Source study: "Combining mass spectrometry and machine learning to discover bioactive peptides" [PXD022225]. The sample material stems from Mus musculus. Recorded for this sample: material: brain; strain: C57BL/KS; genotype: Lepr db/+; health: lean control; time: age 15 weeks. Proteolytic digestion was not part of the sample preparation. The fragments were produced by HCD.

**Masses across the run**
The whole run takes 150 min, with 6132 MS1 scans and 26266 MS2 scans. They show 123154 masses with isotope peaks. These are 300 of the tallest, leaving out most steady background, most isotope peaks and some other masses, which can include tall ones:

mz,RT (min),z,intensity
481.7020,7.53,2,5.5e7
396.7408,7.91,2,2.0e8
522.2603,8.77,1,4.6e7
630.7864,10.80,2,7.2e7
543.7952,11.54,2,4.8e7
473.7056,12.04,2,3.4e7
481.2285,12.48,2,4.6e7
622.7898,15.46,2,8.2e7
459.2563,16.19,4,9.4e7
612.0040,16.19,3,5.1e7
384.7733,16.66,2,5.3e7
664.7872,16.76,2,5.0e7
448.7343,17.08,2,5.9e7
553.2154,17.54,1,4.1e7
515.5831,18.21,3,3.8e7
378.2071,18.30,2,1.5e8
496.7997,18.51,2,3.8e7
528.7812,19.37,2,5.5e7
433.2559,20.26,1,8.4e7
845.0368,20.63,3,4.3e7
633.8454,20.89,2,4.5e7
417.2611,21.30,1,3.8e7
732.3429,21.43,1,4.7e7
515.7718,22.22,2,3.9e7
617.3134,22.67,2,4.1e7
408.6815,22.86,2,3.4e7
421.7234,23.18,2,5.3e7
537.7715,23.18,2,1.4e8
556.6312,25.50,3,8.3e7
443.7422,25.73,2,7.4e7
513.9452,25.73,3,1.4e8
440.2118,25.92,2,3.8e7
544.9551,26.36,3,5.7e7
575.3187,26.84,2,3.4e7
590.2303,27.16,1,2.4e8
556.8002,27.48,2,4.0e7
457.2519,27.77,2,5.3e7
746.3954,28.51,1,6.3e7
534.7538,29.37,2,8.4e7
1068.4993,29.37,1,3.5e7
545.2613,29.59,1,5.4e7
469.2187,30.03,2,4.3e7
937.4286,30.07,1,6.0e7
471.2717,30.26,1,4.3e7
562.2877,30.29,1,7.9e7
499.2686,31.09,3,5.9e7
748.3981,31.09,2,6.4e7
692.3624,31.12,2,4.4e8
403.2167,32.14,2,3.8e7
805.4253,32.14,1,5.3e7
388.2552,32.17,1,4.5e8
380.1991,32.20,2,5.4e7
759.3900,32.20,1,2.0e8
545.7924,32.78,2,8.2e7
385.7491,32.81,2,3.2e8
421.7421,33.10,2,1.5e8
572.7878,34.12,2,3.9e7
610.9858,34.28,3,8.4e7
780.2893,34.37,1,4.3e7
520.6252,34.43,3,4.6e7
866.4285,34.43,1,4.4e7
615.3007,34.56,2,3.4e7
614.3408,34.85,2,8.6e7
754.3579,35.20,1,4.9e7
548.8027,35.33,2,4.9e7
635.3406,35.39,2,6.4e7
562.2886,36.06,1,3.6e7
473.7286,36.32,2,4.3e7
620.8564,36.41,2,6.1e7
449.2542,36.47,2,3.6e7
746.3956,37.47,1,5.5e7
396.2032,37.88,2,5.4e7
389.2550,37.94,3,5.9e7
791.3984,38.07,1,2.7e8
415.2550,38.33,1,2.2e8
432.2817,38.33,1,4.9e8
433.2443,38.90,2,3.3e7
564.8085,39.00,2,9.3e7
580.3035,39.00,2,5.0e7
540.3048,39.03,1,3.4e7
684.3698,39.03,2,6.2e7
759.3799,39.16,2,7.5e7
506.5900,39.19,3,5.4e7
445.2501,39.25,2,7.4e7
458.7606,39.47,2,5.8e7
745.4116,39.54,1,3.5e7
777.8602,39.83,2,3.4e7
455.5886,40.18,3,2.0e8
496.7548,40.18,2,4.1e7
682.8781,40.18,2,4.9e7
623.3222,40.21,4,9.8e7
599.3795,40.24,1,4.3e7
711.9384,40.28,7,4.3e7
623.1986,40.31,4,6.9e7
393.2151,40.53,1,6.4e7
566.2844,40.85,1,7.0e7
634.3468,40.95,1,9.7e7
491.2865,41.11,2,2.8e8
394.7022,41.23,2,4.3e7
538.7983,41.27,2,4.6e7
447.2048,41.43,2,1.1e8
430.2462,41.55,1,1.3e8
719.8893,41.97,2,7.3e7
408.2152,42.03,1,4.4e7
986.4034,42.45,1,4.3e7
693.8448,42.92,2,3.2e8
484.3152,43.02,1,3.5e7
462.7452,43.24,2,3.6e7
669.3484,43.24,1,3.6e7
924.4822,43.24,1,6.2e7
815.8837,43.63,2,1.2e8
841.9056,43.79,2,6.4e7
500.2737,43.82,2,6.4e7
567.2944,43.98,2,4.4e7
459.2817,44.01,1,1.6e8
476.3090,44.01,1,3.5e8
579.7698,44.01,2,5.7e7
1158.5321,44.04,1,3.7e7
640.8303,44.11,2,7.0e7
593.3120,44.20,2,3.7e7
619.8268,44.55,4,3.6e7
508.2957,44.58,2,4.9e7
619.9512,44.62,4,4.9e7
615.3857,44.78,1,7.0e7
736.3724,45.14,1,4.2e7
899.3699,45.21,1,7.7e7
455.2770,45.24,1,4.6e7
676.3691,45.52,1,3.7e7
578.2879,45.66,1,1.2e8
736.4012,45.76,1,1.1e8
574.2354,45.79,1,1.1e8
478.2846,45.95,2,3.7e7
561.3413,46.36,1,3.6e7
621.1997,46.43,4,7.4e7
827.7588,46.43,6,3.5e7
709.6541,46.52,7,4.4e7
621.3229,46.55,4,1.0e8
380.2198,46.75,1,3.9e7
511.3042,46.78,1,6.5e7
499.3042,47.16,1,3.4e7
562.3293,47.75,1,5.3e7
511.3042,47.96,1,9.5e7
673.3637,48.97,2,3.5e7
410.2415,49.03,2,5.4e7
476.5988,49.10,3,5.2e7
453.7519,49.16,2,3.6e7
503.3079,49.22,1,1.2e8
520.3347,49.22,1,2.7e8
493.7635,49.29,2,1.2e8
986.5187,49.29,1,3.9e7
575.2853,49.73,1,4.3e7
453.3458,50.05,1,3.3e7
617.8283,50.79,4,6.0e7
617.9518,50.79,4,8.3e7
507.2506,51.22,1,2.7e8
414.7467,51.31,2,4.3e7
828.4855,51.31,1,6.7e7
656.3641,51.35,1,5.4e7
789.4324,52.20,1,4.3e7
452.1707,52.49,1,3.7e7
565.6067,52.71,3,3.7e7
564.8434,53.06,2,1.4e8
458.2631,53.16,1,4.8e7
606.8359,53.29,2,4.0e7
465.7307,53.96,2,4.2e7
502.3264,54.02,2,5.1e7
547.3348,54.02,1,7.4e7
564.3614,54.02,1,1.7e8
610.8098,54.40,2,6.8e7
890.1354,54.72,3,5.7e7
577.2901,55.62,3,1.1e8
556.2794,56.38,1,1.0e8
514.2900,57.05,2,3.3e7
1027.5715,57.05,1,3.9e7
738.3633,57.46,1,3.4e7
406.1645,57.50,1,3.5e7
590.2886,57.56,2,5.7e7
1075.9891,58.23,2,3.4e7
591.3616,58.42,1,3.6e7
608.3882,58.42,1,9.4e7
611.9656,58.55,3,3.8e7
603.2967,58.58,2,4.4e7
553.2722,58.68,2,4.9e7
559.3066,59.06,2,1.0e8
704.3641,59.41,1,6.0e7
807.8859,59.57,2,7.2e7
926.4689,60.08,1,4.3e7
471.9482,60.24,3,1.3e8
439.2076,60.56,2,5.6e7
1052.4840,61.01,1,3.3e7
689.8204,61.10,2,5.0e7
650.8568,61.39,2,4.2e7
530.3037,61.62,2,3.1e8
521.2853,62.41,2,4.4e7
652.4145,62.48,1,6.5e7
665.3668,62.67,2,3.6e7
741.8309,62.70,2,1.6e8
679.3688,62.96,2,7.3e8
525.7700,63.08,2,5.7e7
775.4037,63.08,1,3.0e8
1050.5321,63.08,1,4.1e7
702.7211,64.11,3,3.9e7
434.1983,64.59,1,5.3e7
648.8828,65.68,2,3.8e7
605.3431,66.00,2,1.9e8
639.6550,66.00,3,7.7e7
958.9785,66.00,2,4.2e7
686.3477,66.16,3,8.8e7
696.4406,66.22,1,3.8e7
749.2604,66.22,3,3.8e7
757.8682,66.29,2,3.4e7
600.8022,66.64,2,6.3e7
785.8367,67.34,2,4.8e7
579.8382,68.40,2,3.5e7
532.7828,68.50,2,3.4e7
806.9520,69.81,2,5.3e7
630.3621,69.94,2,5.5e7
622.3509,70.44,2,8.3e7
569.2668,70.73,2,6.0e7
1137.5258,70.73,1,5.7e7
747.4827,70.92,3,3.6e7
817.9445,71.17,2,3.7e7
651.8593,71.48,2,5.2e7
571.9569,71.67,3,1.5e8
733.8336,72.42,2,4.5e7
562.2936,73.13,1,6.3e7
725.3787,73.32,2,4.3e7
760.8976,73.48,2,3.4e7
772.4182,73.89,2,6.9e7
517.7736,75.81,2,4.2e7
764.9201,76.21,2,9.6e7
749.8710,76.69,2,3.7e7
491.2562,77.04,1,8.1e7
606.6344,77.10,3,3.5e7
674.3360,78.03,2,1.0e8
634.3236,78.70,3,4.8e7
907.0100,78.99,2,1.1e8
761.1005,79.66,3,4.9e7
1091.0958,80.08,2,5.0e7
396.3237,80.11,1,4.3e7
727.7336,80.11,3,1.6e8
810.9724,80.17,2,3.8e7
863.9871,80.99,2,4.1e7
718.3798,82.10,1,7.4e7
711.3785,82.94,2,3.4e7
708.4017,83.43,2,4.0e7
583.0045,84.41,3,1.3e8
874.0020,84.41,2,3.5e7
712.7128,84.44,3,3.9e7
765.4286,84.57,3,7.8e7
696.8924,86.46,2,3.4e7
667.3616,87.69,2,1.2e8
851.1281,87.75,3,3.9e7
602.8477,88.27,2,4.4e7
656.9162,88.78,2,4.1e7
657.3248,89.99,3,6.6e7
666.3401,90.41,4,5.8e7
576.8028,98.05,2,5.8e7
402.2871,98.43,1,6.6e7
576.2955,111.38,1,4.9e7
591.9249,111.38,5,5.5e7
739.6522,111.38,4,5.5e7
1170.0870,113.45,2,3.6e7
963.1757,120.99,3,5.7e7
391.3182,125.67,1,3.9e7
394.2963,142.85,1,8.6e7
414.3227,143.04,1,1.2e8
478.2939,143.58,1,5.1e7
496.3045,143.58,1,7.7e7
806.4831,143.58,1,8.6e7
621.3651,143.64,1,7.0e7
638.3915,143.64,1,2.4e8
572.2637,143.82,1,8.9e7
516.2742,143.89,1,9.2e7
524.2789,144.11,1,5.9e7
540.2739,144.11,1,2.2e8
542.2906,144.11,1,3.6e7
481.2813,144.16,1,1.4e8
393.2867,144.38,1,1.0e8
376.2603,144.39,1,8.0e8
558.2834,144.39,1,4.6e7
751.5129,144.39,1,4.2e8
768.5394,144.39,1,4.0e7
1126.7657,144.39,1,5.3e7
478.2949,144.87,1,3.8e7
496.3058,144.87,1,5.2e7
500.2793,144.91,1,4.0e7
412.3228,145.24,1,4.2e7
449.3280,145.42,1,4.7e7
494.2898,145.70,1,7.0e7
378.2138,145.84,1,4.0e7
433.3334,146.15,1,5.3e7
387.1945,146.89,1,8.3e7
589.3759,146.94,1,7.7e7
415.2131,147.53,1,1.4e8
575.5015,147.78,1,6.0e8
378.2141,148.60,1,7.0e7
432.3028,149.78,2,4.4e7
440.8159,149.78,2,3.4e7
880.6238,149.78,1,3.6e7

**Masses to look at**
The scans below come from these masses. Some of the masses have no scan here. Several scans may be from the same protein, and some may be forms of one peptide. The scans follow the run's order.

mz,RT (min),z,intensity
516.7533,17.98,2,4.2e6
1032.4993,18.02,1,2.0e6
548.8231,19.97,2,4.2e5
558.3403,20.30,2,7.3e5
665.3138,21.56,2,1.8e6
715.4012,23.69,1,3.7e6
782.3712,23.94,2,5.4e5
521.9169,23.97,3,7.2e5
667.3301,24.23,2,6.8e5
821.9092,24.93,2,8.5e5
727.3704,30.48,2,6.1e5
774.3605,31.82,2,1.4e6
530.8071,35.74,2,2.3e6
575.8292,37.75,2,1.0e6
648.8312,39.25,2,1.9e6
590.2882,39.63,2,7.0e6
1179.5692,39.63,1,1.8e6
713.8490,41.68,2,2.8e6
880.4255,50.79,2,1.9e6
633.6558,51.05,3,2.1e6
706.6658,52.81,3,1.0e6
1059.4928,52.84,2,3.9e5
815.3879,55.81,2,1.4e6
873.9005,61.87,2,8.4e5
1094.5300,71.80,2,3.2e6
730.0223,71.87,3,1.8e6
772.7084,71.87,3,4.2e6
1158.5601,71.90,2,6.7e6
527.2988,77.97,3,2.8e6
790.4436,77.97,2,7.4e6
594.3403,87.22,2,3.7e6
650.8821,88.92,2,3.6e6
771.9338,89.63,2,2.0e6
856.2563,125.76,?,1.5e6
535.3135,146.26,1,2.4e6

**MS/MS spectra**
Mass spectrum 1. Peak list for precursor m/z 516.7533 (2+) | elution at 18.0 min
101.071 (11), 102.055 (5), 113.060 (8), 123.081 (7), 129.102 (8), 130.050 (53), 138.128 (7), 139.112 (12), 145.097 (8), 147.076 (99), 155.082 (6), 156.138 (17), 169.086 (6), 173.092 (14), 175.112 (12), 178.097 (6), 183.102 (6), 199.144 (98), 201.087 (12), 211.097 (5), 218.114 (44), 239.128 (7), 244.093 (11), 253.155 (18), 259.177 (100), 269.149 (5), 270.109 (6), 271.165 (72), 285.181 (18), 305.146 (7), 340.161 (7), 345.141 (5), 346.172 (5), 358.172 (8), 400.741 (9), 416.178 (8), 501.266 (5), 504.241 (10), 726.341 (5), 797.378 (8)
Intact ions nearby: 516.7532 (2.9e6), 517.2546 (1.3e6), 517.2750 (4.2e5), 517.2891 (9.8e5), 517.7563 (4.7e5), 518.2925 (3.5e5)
Fragment matches: imm(Q) at 101.071; y1-NH3 at 130.050; a2 at 145.097; y1 at 147.076; b2-H2O at 155.082; b2 at 173.092; y2-NH3 at 201.087; y2 at 218.114; b3-H2O at 270.109; int TDQ at 345.141; y4 at 346.172; b4 at 416.178; y6 at 504.241; b8-H2O at 726.341; b9-H2O at 797.378
Call: ATDQLGTGAAQ, almost certain, 99%
From: Synaptogyrin-3 (Syngr3, Q8R191)

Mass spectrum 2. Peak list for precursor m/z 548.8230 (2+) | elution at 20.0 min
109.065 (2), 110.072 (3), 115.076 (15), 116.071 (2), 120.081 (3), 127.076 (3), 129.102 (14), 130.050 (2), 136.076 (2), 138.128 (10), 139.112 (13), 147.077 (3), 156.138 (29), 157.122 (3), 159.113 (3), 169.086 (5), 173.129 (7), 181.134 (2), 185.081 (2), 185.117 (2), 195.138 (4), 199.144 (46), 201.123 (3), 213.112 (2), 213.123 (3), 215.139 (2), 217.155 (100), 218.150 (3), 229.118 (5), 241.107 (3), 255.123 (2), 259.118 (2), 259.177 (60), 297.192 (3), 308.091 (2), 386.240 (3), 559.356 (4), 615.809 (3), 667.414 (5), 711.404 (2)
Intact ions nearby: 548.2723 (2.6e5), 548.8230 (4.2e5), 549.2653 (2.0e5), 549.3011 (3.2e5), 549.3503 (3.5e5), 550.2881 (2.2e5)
Fragment matches: y2-NH3 at 201.123; y2 at 218.150; y4 at 386.240; y7 at 667.414; b7 at 711.404
Call: KDSVPLAPAKA, highly likely, 90%
From: Microtubule-associated protein 6 (Map6, Q7TSJ2)

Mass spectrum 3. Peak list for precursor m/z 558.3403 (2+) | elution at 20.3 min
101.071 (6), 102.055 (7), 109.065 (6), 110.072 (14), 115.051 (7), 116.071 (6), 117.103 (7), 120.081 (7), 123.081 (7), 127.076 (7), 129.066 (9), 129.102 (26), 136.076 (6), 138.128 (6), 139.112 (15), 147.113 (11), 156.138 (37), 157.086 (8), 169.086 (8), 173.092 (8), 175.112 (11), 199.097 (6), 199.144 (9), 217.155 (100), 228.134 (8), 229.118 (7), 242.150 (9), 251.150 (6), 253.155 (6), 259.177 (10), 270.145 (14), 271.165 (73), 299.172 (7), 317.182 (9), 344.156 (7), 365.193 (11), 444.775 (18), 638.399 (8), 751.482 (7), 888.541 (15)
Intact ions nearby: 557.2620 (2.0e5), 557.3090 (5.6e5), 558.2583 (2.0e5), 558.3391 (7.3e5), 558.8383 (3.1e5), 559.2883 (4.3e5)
Fragment matches: imm(Q) at 101.071; imm(H) at 110.072; y1-H2O at 129.102; y1 at 147.113; b2 at 228.134; b3 at 365.193; y7++ at 444.775; y5 at 638.399; y6 at 751.482; y7 at 888.541
Call: NLHILHLQK, almost certain, 99%
From: Uncharacterized protein (Gm19760, Q3TZU2)

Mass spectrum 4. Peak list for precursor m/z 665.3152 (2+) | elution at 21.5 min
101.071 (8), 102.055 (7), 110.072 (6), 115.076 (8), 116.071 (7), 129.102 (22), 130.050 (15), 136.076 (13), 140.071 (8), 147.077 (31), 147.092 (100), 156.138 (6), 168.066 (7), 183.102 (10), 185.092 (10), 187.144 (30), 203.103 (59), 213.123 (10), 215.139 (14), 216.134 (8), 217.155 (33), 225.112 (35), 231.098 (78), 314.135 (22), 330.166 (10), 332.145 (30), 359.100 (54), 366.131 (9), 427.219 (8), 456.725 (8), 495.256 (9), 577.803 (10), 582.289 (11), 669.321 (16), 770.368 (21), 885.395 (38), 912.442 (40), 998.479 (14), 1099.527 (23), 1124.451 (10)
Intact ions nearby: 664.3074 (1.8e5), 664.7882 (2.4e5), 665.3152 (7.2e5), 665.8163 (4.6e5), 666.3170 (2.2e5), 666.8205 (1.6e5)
Fragment matches: imm(Q) at 101.071; imm(E) at 102.055; y1-NH3 at 130.050; imm(Y) at 136.076; y1 at 147.077; int TL-CO at 187.144; a2 at 203.103; int TL at 215.139; int SK at 216.134; b2 at 231.098; b3-H2O at 314.135; int TLD at 330.166; b3 at 332.145; b4-H2O at 427.219; y4 at 495.256; y5 at 582.289; y6 at 669.321; y7 at 770.368; y8 at 885.395; y9 at 998.479; y10 at 1099.527
Call: TETLDTSSKGYQ, almost certain, 99%
From: Synaptogyrin-3 (Syngr3, Q8R191)

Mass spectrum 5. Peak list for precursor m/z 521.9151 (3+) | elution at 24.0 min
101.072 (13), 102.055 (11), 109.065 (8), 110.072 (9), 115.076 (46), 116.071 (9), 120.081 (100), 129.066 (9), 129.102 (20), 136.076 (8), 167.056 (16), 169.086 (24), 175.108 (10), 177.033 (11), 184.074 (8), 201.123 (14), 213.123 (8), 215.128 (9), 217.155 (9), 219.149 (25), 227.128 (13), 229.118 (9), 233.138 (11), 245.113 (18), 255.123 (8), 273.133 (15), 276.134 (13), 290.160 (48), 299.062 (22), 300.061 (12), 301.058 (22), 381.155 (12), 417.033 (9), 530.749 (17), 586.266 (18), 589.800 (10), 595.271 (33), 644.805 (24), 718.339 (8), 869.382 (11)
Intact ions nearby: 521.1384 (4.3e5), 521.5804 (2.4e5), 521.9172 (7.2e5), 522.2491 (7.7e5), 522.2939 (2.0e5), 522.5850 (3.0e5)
Fragment matches: a2 at 101.072; imm(E) at 102.055; imm(F) at 120.081; b2 at 129.066; y2 at 245.113; b3 at 276.134; y9++ at 530.749; y10-H2O++ at 586.266; y10++ at 595.271; y11++ at 644.805; y12++ at 718.339
Call: GAFVETDDAERKPE, highly likely, 90%
From: Pro-FMRFamide-related neuropeptide VF (Npvf, Q9ESQ8)

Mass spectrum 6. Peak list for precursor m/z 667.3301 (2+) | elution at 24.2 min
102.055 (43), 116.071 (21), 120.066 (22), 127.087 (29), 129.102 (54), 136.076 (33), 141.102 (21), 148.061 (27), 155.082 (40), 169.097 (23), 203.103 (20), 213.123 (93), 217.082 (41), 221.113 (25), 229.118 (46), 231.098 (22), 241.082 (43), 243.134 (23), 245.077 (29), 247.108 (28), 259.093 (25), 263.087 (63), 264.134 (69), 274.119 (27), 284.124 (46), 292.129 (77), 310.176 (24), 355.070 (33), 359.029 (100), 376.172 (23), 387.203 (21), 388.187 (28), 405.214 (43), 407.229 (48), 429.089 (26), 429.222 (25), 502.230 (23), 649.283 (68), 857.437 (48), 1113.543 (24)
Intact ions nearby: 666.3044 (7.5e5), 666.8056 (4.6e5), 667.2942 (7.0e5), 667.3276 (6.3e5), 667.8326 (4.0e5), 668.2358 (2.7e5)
Fragment matches: y1-H2O at 102.055; y1 at 120.066; a2 at 127.087; b2 at 155.082; y2-H2O at 203.103; y2 at 221.113; b3 at 284.124; b11 at 1113.543
Call: GPELVKDTGTDTT, highly likely, 90%
From: Microtubule-associated protein 6 (Map6, Q7TSJ2)

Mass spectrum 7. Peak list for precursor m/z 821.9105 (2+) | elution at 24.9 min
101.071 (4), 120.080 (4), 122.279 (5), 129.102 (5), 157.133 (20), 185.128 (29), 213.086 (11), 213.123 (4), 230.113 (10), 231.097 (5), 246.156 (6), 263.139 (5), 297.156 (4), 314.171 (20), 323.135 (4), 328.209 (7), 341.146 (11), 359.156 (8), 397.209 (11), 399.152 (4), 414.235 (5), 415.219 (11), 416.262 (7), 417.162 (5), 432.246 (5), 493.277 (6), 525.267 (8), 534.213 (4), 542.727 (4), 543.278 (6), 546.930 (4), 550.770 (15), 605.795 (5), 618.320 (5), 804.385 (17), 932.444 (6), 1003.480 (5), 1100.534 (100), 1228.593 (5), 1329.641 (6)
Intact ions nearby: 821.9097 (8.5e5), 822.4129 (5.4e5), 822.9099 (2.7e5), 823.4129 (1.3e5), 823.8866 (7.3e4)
Fragment matches: imm(Q) at 101.071; a2 at 157.133; b2 at 185.128; int ET-H2O at 213.086; int TQ at 230.113; int ET at 231.097; y2 at 246.156; int QPA at 297.156; b3 at 314.171; int ETQ-H2O at 341.146; int ETQ at 359.156; b4-H2O at 397.209; b4 at 415.219; y4 at 416.262; b5-H2O at 525.267; b5 at 543.278; y11++ at 550.770; y12-H2O++ at 605.795; y6 at 618.320; y8 at 804.385; y9 at 932.444; y10 at 1003.480; y11 at 1100.534; y12 at 1228.593; y13 at 1329.641
Call: AIETQPAQGESDAVAR, almost certain, 99%
From: Microtubule-associated protein 6 (Map6, Q7TSJ2)

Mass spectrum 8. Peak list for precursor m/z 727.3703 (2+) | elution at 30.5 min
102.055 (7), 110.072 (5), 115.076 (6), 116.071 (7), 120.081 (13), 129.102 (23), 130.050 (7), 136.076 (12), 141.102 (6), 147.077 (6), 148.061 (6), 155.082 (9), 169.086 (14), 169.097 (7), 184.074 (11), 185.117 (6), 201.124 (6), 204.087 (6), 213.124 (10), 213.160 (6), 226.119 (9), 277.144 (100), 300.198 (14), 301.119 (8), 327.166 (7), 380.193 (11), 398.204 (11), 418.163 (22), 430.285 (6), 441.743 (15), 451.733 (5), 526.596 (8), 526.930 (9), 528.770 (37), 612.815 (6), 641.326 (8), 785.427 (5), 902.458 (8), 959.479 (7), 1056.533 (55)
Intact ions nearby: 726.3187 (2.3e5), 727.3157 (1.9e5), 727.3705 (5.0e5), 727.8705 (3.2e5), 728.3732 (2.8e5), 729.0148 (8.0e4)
Fragment matches: imm(E) at 102.055; b2-H2O at 155.082; y2-H2O at 201.124; int GPA at 226.119; b4 at 327.166; b5-H2O at 380.193; b5 at 398.204; y8++ at 451.733; y10++ at 528.770; y12++ at 612.815; y13++ at 641.326; y8 at 902.458; y9 at 959.479; y10 at 1056.533
Call: ATGPAPGPSVDRETV, highly likely, 90%
From: Microtubule-associated protein 6 (Map6, Q7TSJ2)

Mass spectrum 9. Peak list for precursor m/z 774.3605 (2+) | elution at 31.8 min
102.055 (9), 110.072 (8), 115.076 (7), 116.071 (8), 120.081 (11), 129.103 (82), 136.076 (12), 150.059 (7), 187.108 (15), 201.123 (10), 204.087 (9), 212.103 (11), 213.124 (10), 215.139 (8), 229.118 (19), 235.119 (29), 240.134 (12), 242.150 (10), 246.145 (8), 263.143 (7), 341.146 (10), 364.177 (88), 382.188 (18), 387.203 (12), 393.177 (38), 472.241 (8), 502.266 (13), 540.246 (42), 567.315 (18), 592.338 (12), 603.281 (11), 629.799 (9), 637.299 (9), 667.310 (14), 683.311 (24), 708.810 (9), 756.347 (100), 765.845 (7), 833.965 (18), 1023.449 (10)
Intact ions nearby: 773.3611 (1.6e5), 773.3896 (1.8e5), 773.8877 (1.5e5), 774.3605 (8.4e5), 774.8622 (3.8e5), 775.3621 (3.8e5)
Fragment matches: imm(E) at 102.055; a2 at 187.108; y2-NH3 at 229.118; y2 at 246.145; b4 at 472.241; y11++ at 667.310; b12++ at 708.810; parent-NH3++ at 765.845
Call: DVKEAEDEEEKNL, highly likely, 90%
From: Translational activator of cytochrome c oxidase 1 (Taco1, Q8K0Z7)

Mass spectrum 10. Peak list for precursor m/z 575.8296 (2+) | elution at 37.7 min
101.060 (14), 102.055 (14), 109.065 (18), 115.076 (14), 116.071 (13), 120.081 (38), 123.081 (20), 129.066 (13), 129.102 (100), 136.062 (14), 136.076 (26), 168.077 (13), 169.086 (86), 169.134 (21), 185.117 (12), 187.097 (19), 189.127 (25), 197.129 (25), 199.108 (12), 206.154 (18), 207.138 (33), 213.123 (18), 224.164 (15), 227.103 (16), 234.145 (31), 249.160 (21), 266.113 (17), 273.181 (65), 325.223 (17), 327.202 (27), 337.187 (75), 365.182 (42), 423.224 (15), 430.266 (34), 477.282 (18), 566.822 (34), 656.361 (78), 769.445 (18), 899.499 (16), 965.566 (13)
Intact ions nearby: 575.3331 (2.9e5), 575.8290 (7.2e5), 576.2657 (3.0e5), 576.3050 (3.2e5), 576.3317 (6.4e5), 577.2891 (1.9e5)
Fragment matches: imm(E) at 102.055; b2-H2O at 168.077; y2 at 234.145; b3-NH3 at 266.113; int PVK at 325.223; b4-NH3 at 365.182; int PEPV at 423.224; y4 at 430.266; b5-H2O at 477.282; parent-H2O++ at 566.822; y6 at 656.361; y7 at 769.445; b9-H2O at 899.499; y9 at 965.566
Call: QGPVIPEPVKS, almost certain, 99%
From: Microtubule-associated protein 6 (Map6, Q7TSJ2)

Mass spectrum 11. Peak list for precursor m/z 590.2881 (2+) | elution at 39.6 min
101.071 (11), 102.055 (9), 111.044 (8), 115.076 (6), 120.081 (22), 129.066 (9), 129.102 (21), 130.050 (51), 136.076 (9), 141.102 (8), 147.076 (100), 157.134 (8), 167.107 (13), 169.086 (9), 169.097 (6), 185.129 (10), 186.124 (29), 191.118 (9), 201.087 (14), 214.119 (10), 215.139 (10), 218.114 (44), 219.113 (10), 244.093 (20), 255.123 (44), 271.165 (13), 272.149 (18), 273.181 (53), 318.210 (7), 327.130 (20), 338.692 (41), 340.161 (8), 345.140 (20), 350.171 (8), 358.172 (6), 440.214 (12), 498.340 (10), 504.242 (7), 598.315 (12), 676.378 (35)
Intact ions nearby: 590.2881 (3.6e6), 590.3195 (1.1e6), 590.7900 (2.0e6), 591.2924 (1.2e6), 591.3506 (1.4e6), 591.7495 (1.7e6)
Compared with scan 1, this peptide measures about 147.07 Da heavier. The peaks in common include scan 1's y1, y2 and y6.
Fragment matches: imm(Q) at 101.071; imm(F) at 120.081; y1-H2O at 129.066; y1-NH3 at 130.050; y1 at 147.076; a2 at 191.118; y2-NH3 at 201.087; y2 at 218.114; b2 at 219.113; int TDQ-H2O at 327.130; int TDQ at 345.140; y6 at 504.242
Call: FATDQLGTGAAQ, highly likely, 90%
From: Synaptogyrin-3 (Syngr3, Q8R191)

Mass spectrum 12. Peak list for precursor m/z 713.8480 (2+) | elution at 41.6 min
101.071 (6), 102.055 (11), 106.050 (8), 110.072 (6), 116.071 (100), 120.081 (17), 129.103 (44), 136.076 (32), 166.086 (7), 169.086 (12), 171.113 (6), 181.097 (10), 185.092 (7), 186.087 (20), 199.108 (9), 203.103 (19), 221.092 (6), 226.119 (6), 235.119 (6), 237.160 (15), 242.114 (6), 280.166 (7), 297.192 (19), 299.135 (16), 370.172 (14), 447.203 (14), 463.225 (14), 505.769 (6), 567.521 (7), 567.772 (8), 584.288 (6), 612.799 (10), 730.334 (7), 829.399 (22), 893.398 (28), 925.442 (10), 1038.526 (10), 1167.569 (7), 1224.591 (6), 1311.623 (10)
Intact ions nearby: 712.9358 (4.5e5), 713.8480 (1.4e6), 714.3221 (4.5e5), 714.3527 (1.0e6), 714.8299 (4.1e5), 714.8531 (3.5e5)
Fragment matches: imm(E) at 102.055; imm(H) at 110.072; y1 at 116.071; imm(Y) at 136.076; a2 at 171.113; b2-H2O at 181.097; y2-H2O at 185.092; b2 at 199.108; y2 at 203.103; int PH at 235.119; y3-H2O at 242.114; b3-H2O at 280.166; b8++ at 463.225; b10++ at 584.288; b11++ at 612.799; b8 at 925.442; b9 at 1038.526; b10 at 1167.569; b11 at 1224.591; b12 at 1311.623
Call: PTVPHTEYIEGSP, almost certain, 99%
From: Microtubule-associated protein 6 (Map6, Q7TSJ2)

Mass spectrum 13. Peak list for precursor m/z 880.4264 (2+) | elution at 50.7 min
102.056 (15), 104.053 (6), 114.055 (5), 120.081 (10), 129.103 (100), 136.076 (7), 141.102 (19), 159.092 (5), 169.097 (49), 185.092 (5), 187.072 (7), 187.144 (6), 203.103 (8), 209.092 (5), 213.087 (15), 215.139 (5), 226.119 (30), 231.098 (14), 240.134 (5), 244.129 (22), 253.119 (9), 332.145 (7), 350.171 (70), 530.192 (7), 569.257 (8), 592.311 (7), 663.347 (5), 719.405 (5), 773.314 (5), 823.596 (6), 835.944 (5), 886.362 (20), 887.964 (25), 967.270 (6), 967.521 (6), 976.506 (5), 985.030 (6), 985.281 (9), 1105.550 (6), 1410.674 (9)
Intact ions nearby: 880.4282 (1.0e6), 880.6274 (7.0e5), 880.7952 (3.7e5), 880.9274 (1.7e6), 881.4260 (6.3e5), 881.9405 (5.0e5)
Fragment matches: imm(E) at 102.056; imm(Y) at 136.076; a2 at 203.103; b2-H2O at 213.087; b2 at 231.098; y2 at 253.119; b3 at 332.145; y3 at 350.171; b13 at 1410.674
Call: TETLDTSSKGYQVPAY, highly likely, 90%
From: Synaptogyrin-3 (Syngr3, Q8R191)

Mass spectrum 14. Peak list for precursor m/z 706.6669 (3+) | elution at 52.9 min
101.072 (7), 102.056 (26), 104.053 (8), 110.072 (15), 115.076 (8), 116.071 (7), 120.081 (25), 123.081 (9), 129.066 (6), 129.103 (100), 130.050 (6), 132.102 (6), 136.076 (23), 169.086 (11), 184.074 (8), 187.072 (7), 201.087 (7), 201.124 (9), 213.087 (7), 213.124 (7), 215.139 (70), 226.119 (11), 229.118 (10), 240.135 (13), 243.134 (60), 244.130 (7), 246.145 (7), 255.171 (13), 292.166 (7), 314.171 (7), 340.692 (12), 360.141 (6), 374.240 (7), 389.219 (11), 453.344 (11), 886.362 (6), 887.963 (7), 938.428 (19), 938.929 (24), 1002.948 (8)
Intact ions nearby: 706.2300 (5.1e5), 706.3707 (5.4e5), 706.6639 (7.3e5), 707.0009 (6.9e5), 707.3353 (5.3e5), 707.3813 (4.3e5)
Fragment matches: imm(E) at 102.056; y1 at 132.102; a2 at 215.139; y2-NH3 at 229.118; b2 at 243.134; y2 at 246.145; b3 at 314.171; y3 at 374.240; y17++ at 938.428; y17++ iso1 at 938.929; y18++ at 1002.948
Call: IEAGAEDVKEAEDEEEKNL, highly likely, 90%
From: Translational activator of cytochrome c oxidase 1 (Taco1, Q8K0Z7)

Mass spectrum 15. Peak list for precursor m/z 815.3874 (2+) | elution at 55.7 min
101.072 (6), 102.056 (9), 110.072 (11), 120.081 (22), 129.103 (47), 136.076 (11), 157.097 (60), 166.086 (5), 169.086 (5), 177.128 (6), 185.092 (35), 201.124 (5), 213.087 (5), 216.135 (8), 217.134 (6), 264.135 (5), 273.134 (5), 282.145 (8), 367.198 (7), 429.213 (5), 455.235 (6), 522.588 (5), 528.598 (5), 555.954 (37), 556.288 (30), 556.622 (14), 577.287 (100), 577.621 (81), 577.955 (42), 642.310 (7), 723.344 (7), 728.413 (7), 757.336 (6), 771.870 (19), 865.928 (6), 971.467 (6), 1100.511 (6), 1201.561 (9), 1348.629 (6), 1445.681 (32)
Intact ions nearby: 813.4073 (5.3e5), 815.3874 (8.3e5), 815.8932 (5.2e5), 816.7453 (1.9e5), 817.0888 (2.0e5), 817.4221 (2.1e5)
Fragment matches: imm(E) at 102.056; imm(F) at 120.081; imm(Y) at 136.076; a2 at 157.097; b2 at 185.092; b3-H2O at 264.135; b3 at 282.145; y3 at 367.198; b4 at 429.213; y6 at 642.310; y13++ at 723.344; y7 at 757.336; y14++ at 771.870; y9 at 971.467; y10 at 1100.511; y11 at 1201.561; y12 at 1348.629; y13 at 1445.681
Call: SPPFTETLDTSSKGY, almost certain, 99%
From: Synaptogyrin-3 (Syngr3, Q8R191)

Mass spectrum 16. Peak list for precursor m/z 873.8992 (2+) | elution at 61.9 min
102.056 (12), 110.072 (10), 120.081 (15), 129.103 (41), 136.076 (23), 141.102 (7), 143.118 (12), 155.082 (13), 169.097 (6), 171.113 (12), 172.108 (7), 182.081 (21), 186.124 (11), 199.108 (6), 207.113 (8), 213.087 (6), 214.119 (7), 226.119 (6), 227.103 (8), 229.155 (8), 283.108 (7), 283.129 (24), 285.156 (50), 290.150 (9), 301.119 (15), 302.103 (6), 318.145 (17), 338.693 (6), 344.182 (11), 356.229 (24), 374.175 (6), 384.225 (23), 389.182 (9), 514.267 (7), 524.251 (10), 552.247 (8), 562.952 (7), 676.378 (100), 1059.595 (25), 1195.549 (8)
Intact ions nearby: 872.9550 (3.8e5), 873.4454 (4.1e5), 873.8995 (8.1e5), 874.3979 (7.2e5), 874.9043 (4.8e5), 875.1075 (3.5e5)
Fragment matches: imm(E) at 102.056; imm(Y) at 136.076; y1 at 182.081; a2 at 207.113; y2 at 283.129; b4 at 389.182; a5 at 524.251; b5 at 552.247; y12 at 1195.549
Call: AYPGYPVGSGVEGTETY, highly likely, 90%
From: Synaptogyrin-3 (Syngr3, Q8R191)

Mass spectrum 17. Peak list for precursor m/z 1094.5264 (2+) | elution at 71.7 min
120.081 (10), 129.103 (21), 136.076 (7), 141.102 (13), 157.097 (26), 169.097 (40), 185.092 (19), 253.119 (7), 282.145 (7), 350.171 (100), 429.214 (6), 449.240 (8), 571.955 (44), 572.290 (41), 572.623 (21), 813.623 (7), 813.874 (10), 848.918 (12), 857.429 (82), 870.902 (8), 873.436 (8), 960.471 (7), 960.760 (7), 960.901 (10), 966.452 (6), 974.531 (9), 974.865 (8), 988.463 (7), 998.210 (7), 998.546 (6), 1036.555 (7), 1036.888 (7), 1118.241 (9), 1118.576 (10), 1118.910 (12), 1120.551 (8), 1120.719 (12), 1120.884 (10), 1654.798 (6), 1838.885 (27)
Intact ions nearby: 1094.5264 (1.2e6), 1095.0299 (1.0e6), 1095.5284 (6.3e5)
Compared with scan 13, this peptide measures about 428.20 Da heavier. Recurring here: that scan's y2 and y3. Shifted by that mass: scan 13's b13 to 1838.885 (b17 here).
Fragment matches: imm(F) at 120.081; imm(Y) at 136.076; a2 at 157.097; b2 at 185.092; y2 at 253.119; b3 at 282.145; y3 at 350.171; b4 at 429.214; y4 at 449.240; b8 at 873.436; a9 at 960.471; b9 at 988.463; b17 at 1838.885
Call: SPPFTETLDTSSKGYQVPAY, highly likely, 90%
From: Synaptogyrin-3 (Syngr3, Q8R191)

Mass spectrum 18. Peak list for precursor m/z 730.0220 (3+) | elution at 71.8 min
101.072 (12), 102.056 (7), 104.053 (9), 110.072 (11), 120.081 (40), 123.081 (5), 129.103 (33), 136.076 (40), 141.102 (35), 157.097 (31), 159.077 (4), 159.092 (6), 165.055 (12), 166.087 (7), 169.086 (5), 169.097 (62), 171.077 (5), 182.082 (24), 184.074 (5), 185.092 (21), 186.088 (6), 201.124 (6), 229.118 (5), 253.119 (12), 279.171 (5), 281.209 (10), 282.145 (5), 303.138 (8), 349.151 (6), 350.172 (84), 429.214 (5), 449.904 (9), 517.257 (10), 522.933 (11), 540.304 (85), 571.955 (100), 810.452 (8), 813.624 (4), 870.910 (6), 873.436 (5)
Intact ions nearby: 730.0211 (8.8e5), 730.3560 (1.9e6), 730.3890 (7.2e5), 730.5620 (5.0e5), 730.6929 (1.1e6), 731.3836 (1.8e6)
Same neutral mass as scan 17, at another charge and at about the same time. Recurring here: scan 17's b2, b3, b4, b8, y2 and y3.
Fragment matches: imm(Q) at 101.072; imm(E) at 102.056; imm(F) at 120.081; imm(Y) at 136.076; a2 at 157.097; y1 at 182.082; b2 at 185.092; y2 at 253.119; b3 at 282.145; int GYQ at 349.151; y3 at 350.172; b4 at 429.214; b8 at 873.436
Call: SPPFTETLDTSSKGYQVPAY, highly likely, 90%
From: Synaptogyrin-3 (Syngr3, Q8R191)

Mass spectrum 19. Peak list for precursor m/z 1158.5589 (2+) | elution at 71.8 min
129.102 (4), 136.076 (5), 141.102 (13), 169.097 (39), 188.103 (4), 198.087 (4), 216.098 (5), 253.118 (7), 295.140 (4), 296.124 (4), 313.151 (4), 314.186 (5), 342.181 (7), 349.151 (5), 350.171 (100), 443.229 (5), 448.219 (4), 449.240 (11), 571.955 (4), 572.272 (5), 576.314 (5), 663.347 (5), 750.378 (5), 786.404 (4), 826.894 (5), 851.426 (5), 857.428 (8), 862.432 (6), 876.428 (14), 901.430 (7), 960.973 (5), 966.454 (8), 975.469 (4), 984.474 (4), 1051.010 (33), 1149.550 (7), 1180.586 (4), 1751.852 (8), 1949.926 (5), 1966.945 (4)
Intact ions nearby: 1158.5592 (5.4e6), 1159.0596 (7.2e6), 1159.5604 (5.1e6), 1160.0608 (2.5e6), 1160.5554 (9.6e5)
Against scan 18, this peptide measures about 128.06 Da heavier. Recurring here: scan 18's y2 and y3. Shifted by that mass: that scan's b2 to 313.151 (b3 here).
Fragment matches: imm(Y) at 136.076; int PA-CO at 141.102; int PA at 169.097; a2 at 188.103; b2-H2O at 198.087; b2 at 216.098; y2 at 253.118; b3-H2O at 295.140; b3-NH3 at 296.124; b3 at 313.151; int PPF at 342.181; int GYQ at 349.151; y3 at 350.171; int PPFT at 443.229; int GYQV at 448.219; y4 at 449.240; int PPFTE at 572.272; b18-NH3++ at 975.469; b9-NH3 at 984.474; y19++ at 1051.010; parent-H2O++ at 1149.550; b18-NH3 at 1949.926; b18 at 1966.945
Call: QSPPFTETLDTSSKGYQVPAY, highly likely, 90%
From: Synaptogyrin-3 (Syngr3, Q8R191)

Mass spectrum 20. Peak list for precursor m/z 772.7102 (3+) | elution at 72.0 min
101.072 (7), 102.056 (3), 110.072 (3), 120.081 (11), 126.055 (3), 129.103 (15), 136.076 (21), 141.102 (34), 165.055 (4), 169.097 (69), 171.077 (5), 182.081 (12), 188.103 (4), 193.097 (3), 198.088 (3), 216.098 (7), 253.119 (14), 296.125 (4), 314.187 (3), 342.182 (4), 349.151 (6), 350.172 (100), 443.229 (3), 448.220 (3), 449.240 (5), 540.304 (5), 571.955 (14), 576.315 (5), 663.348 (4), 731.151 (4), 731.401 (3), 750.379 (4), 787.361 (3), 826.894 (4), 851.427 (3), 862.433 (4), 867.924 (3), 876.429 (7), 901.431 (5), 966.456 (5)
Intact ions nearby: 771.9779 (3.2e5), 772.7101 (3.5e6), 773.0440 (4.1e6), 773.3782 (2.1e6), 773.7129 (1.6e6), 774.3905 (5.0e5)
The same neutral mass as scan 19, at another charge and at about the same time. The peaks in common include scan 19's b2, y2, y3 and y4.
Fragment matches: a1 at 101.072; imm(E) at 102.056; imm(F) at 120.081; imm(Y) at 136.076; int PA-CO at 141.102; int PA at 169.097; y1 at 182.081; a2 at 188.103; b2-H2O at 198.088; b2 at 216.098; y2 at 253.119; b3-NH3 at 296.125; int PPF at 342.182; int GYQ at 349.151; y3 at 350.172; int PPFT at 443.229; int GYQV at 448.220; y4 at 449.240; b7 at 787.361
Call: QSPPFTETLDTSSKGYQVPAY, highly likely, 90%
From: Synaptogyrin-3 (Syngr3, Q8R191)

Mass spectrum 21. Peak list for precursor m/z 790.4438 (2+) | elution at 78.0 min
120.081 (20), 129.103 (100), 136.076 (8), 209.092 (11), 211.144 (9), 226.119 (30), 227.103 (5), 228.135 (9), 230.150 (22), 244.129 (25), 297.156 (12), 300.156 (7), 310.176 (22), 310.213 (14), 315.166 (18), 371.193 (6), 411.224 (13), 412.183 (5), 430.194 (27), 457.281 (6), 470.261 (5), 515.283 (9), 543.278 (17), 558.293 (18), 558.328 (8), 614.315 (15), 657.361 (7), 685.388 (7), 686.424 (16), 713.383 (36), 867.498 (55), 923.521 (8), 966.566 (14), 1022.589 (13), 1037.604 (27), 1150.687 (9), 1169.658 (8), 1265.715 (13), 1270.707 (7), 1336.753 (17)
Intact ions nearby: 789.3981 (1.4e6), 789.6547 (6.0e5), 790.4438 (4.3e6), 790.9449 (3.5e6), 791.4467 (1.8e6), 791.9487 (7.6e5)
Fragment matches: imm(F) at 120.081; imm(Y) at 136.076; int PL at 211.144; b2-H2O at 226.119; b2-NH3 at 227.103; int TK at 230.150; b2 at 244.129; b3-H2O at 297.156; int ADI at 300.156; y2 at 310.176; int VPL at 310.213; b3 at 315.166; int ADIA at 371.193; y3 at 411.224; b4-H2O at 412.183; b4 at 430.194; int PLVF at 457.281; a5 at 515.283; b5 at 543.278; y4 at 558.293; int PLVFT at 558.328; b6 at 614.315; y5 at 657.361; a7 at 685.388; int PLVFTK at 686.424; b7 at 713.383; y7 at 867.498; b9 at 923.521; y8 at 966.566; b10 at 1022.589; y9 at 1037.604; y10 at 1150.687; b11 at 1169.658; y11 at 1265.715; b12 at 1270.707; y12 at 1336.753
Call: DKADIAVPLVFTKY, almost certain, 99%
From: Microtubule-associated protein 6 (Map6, Q7TSJ2)

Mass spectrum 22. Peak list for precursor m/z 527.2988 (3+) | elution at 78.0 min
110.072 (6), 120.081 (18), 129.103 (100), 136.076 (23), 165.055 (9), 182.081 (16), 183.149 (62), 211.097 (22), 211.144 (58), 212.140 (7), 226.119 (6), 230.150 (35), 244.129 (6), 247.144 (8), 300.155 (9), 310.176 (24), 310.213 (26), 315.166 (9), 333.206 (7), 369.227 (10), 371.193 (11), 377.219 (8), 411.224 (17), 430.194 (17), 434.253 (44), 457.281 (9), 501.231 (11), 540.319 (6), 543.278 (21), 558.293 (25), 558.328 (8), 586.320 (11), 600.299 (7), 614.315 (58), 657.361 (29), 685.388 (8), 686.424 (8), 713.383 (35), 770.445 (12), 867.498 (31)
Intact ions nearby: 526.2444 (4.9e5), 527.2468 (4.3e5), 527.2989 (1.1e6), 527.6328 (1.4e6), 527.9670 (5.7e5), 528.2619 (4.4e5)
Same neutral mass as scan 21, in a different charge state and at about the same time. Shared peaks include that scan's b5, b6, b7, y2, y3, y4, y5 and y7.
Fragment matches: imm(F) at 120.081; imm(Y) at 136.076; y1 at 182.081; int PL-CO at 183.149; int PL at 211.144; int TK-H2O at 212.140; b2-H2O at 226.119; int TK at 230.150; b2 at 244.129; int VF at 247.144; int ADI at 300.155; y2 at 310.176; int VPL at 310.213; b3 at 315.166; int ADIA at 371.193; int FTK at 377.219; y3 at 411.224; b4 at 430.194; y7++ at 434.253; int PLVF at 457.281; b5 at 543.278; y4 at 558.293; int PLVFT at 558.328; a6 at 586.320; b6 at 614.315; y5 at 657.361; a7 at 685.388; int PLVFTK at 686.424; b7 at 713.383; y6 at 770.445; y7 at 867.498
Call: DKADIAVPLVFTKY, almost certain, 99%
From: Microtubule-associated protein 6 (Map6, Q7TSJ2)

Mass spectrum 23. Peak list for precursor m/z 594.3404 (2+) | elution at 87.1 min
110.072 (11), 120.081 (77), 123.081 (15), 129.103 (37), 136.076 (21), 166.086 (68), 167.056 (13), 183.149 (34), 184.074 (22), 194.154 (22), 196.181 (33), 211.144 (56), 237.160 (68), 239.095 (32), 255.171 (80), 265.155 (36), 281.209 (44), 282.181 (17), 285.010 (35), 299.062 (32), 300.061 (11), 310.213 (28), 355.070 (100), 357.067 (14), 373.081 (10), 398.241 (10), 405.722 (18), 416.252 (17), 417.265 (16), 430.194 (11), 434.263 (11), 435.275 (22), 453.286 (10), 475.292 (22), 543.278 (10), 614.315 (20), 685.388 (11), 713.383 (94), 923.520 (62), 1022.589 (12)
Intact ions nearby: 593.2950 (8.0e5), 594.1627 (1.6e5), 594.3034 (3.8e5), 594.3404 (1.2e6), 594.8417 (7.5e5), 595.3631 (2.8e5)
Compared with scan 21, the neutral mass is about 392.21 Da lighter. Recurring here: scan 21's b4, b5, b6, b7, b9 and b10. Shifted by that mass: that scan's y4 to 166.086 (y1 here), y5 to 265.155 (y2 here), y7 to 475.292 (y4 here).
Fragment matches: imm(F) at 120.081; y1 at 166.086; y2 at 265.155; int VPL at 310.213; b8++ at 405.722; b4 at 430.194; y4 at 475.292; b5 at 543.278; b6 at 614.315; a7 at 685.388; b7 at 713.383; b9 at 923.520; b10 at 1022.589
Call: DKADIAVPLVF, almost certain, 99%
From: Microtubule-associated protein 6 (Map6, Q7TSJ2)

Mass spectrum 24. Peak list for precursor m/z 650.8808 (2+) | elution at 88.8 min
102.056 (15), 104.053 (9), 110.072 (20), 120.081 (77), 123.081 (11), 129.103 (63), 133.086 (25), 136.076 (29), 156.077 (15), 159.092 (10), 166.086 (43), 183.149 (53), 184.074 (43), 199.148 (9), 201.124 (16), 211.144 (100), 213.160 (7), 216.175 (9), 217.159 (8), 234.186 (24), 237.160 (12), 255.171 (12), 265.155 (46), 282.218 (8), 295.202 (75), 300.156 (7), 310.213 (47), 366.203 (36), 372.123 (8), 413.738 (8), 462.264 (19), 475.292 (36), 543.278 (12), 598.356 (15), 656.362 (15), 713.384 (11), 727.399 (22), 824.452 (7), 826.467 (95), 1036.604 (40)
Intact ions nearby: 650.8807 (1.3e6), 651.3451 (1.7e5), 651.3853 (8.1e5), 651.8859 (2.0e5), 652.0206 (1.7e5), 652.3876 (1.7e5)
Against scan 23, this peptide measures about 113.08 Da heavier. The peaks in common include scan 23's y1, y2 and y4. Shifted by that mass, divided by the ion's charge: that scan's b4 to 543.278 (b5 here), b5 to 656.362 (b6 here), b6 to 727.399 (b7 here), b7 to 826.467 (b8 here), b8++ to 462.264 (b9++ here).
Fragment matches: imm(F) at 120.081; y1 at 166.086; a2 at 201.124; y2 at 265.155; int ADI at 300.156; int VPL at 310.213; b8++ at 413.738; b9++ at 462.264; y4 at 475.292; b5 at 543.278; b6 at 656.362; b7 at 727.399; b8 at 826.467; b10 at 1036.604
Call: LDKADIAVPLVF, almost certain, 99%
From: Microtubule-associated protein 6 (Map6, Q7TSJ2)

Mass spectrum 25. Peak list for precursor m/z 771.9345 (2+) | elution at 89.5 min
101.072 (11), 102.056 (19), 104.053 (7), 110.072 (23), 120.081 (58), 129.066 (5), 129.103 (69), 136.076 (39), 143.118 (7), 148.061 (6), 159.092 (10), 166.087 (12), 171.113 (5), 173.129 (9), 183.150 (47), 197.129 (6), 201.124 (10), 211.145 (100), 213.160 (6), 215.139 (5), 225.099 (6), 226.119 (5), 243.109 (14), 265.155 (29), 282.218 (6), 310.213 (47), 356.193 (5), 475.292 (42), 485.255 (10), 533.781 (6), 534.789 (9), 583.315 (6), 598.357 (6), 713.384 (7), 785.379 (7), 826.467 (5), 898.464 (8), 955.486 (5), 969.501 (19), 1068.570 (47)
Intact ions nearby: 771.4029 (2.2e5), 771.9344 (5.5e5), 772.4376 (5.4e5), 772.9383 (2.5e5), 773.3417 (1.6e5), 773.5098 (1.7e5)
Against scan 24, the neutral mass is about 242.11 Da heavier. The peaks in common include that scan's y1, y2 and y4. Shifted by that mass, divided by the ion's charge: scan 24's b5 to 785.379 (b7 here), b6 to 898.464 (b8 here), b7 to 969.501 (b9 here), b8 to 1068.570 (b10 here), b8++ to 534.789 (b10++ here).
Fragment matches: imm(Q) at 101.072; imm(F) at 120.081; y1 at 166.087; b2-H2O at 225.099; b2 at 243.109; y2 at 265.155; int VPL at 310.213; b3 at 356.193; y4 at 475.292; b9++ at 485.255; b10++ at 534.789; b11++ at 583.315; b7 at 785.379; b8 at 898.464; b9 at 969.501; b10 at 1068.570
Call: NQLDKADIAVPLVF, almost certain, 99%
From: Microtubule-associated protein 6 (Map6, Q7TSJ2)

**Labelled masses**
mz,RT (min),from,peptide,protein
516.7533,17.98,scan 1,ATDQLGTGAAQ,Syngr3
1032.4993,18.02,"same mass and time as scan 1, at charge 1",ATDQLGTGAAQ,Syngr3
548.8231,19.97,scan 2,KDSVPLAPAKA,Map6
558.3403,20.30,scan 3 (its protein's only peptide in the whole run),NLHILHLQK,Uncharacterized protein (Q3TZU2) (rests on one peptide)
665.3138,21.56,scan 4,TETLDTSSKGYQ,Syngr3
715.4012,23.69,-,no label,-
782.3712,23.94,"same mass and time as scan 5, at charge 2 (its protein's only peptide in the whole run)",GAFVETDDAERKPE,Npvf (rests on one peptide)
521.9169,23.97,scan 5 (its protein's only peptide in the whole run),GAFVETDDAERKPE,Npvf (rests on one peptide)
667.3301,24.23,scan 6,GPELVKDTGTDTT,Map6
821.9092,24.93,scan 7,AIETQPAQGESDAVAR,Map6
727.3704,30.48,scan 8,ATGPAPGPSVDRETV,Map6
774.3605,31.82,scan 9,DVKEAEDEEEKNL,Taco1
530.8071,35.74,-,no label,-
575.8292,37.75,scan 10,QGPVIPEPVKS,Map6
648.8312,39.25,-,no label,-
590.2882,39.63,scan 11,FATDQLGTGAAQ,Syngr3
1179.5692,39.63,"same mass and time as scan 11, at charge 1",FATDQLGTGAAQ,Syngr3
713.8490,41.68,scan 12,PTVPHTEYIEGSP,Map6
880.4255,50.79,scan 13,TETLDTSSKGYQVPAY,Syngr3
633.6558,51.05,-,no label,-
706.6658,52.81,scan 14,IEAGAEDVKEAEDEEEKNL,Taco1
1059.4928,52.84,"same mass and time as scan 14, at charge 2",IEAGAEDVKEAEDEEEKNL,Taco1
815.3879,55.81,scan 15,SPPFTETLDTSSKGY,Syngr3
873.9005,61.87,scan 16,AYPGYPVGSGVEGTETY,Syngr3
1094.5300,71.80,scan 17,SPPFTETLDTSSKGYQVPAY,Syngr3
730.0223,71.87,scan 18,SPPFTETLDTSSKGYQVPAY,Syngr3
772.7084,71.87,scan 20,QSPPFTETLDTSSKGYQVPAY,Syngr3
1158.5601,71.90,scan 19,QSPPFTETLDTSSKGYQVPAY,Syngr3
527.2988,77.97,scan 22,DKADIAVPLVFTKY,Map6
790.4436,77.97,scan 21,DKADIAVPLVFTKY,Map6
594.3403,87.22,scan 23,DKADIAVPLVF,Map6
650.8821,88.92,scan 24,LDKADIAVPLVF,Map6
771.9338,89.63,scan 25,NQLDKADIAVPLVF,Map6
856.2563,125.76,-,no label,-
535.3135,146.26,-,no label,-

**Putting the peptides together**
- Scans 1, 4, 11, 13, 15, 16, 17, 18, 19 and 20: 8 peptides of Synaptogyrin-3 (Syngr3, Q8R191). These scans cover residues 180-229 of its 229 residues.
- Scans 2, 6, 7, 8, 10, 12, 21, 22, 23, 24 and 25: 10 peptides of Microtubule-associated protein 6 (Map6, Q7TSJ2). These scans cover residues 17-33, 62-92, 675-685, 767-779, 798-808 and 894-906 of its 906 residues.
- Scans 9 and 14: 2 peptides of Translational activator of cytochrome c oxidase 1 (Taco1, Q8K0Z7). These scans cover residues 208-226 of its 294 residues.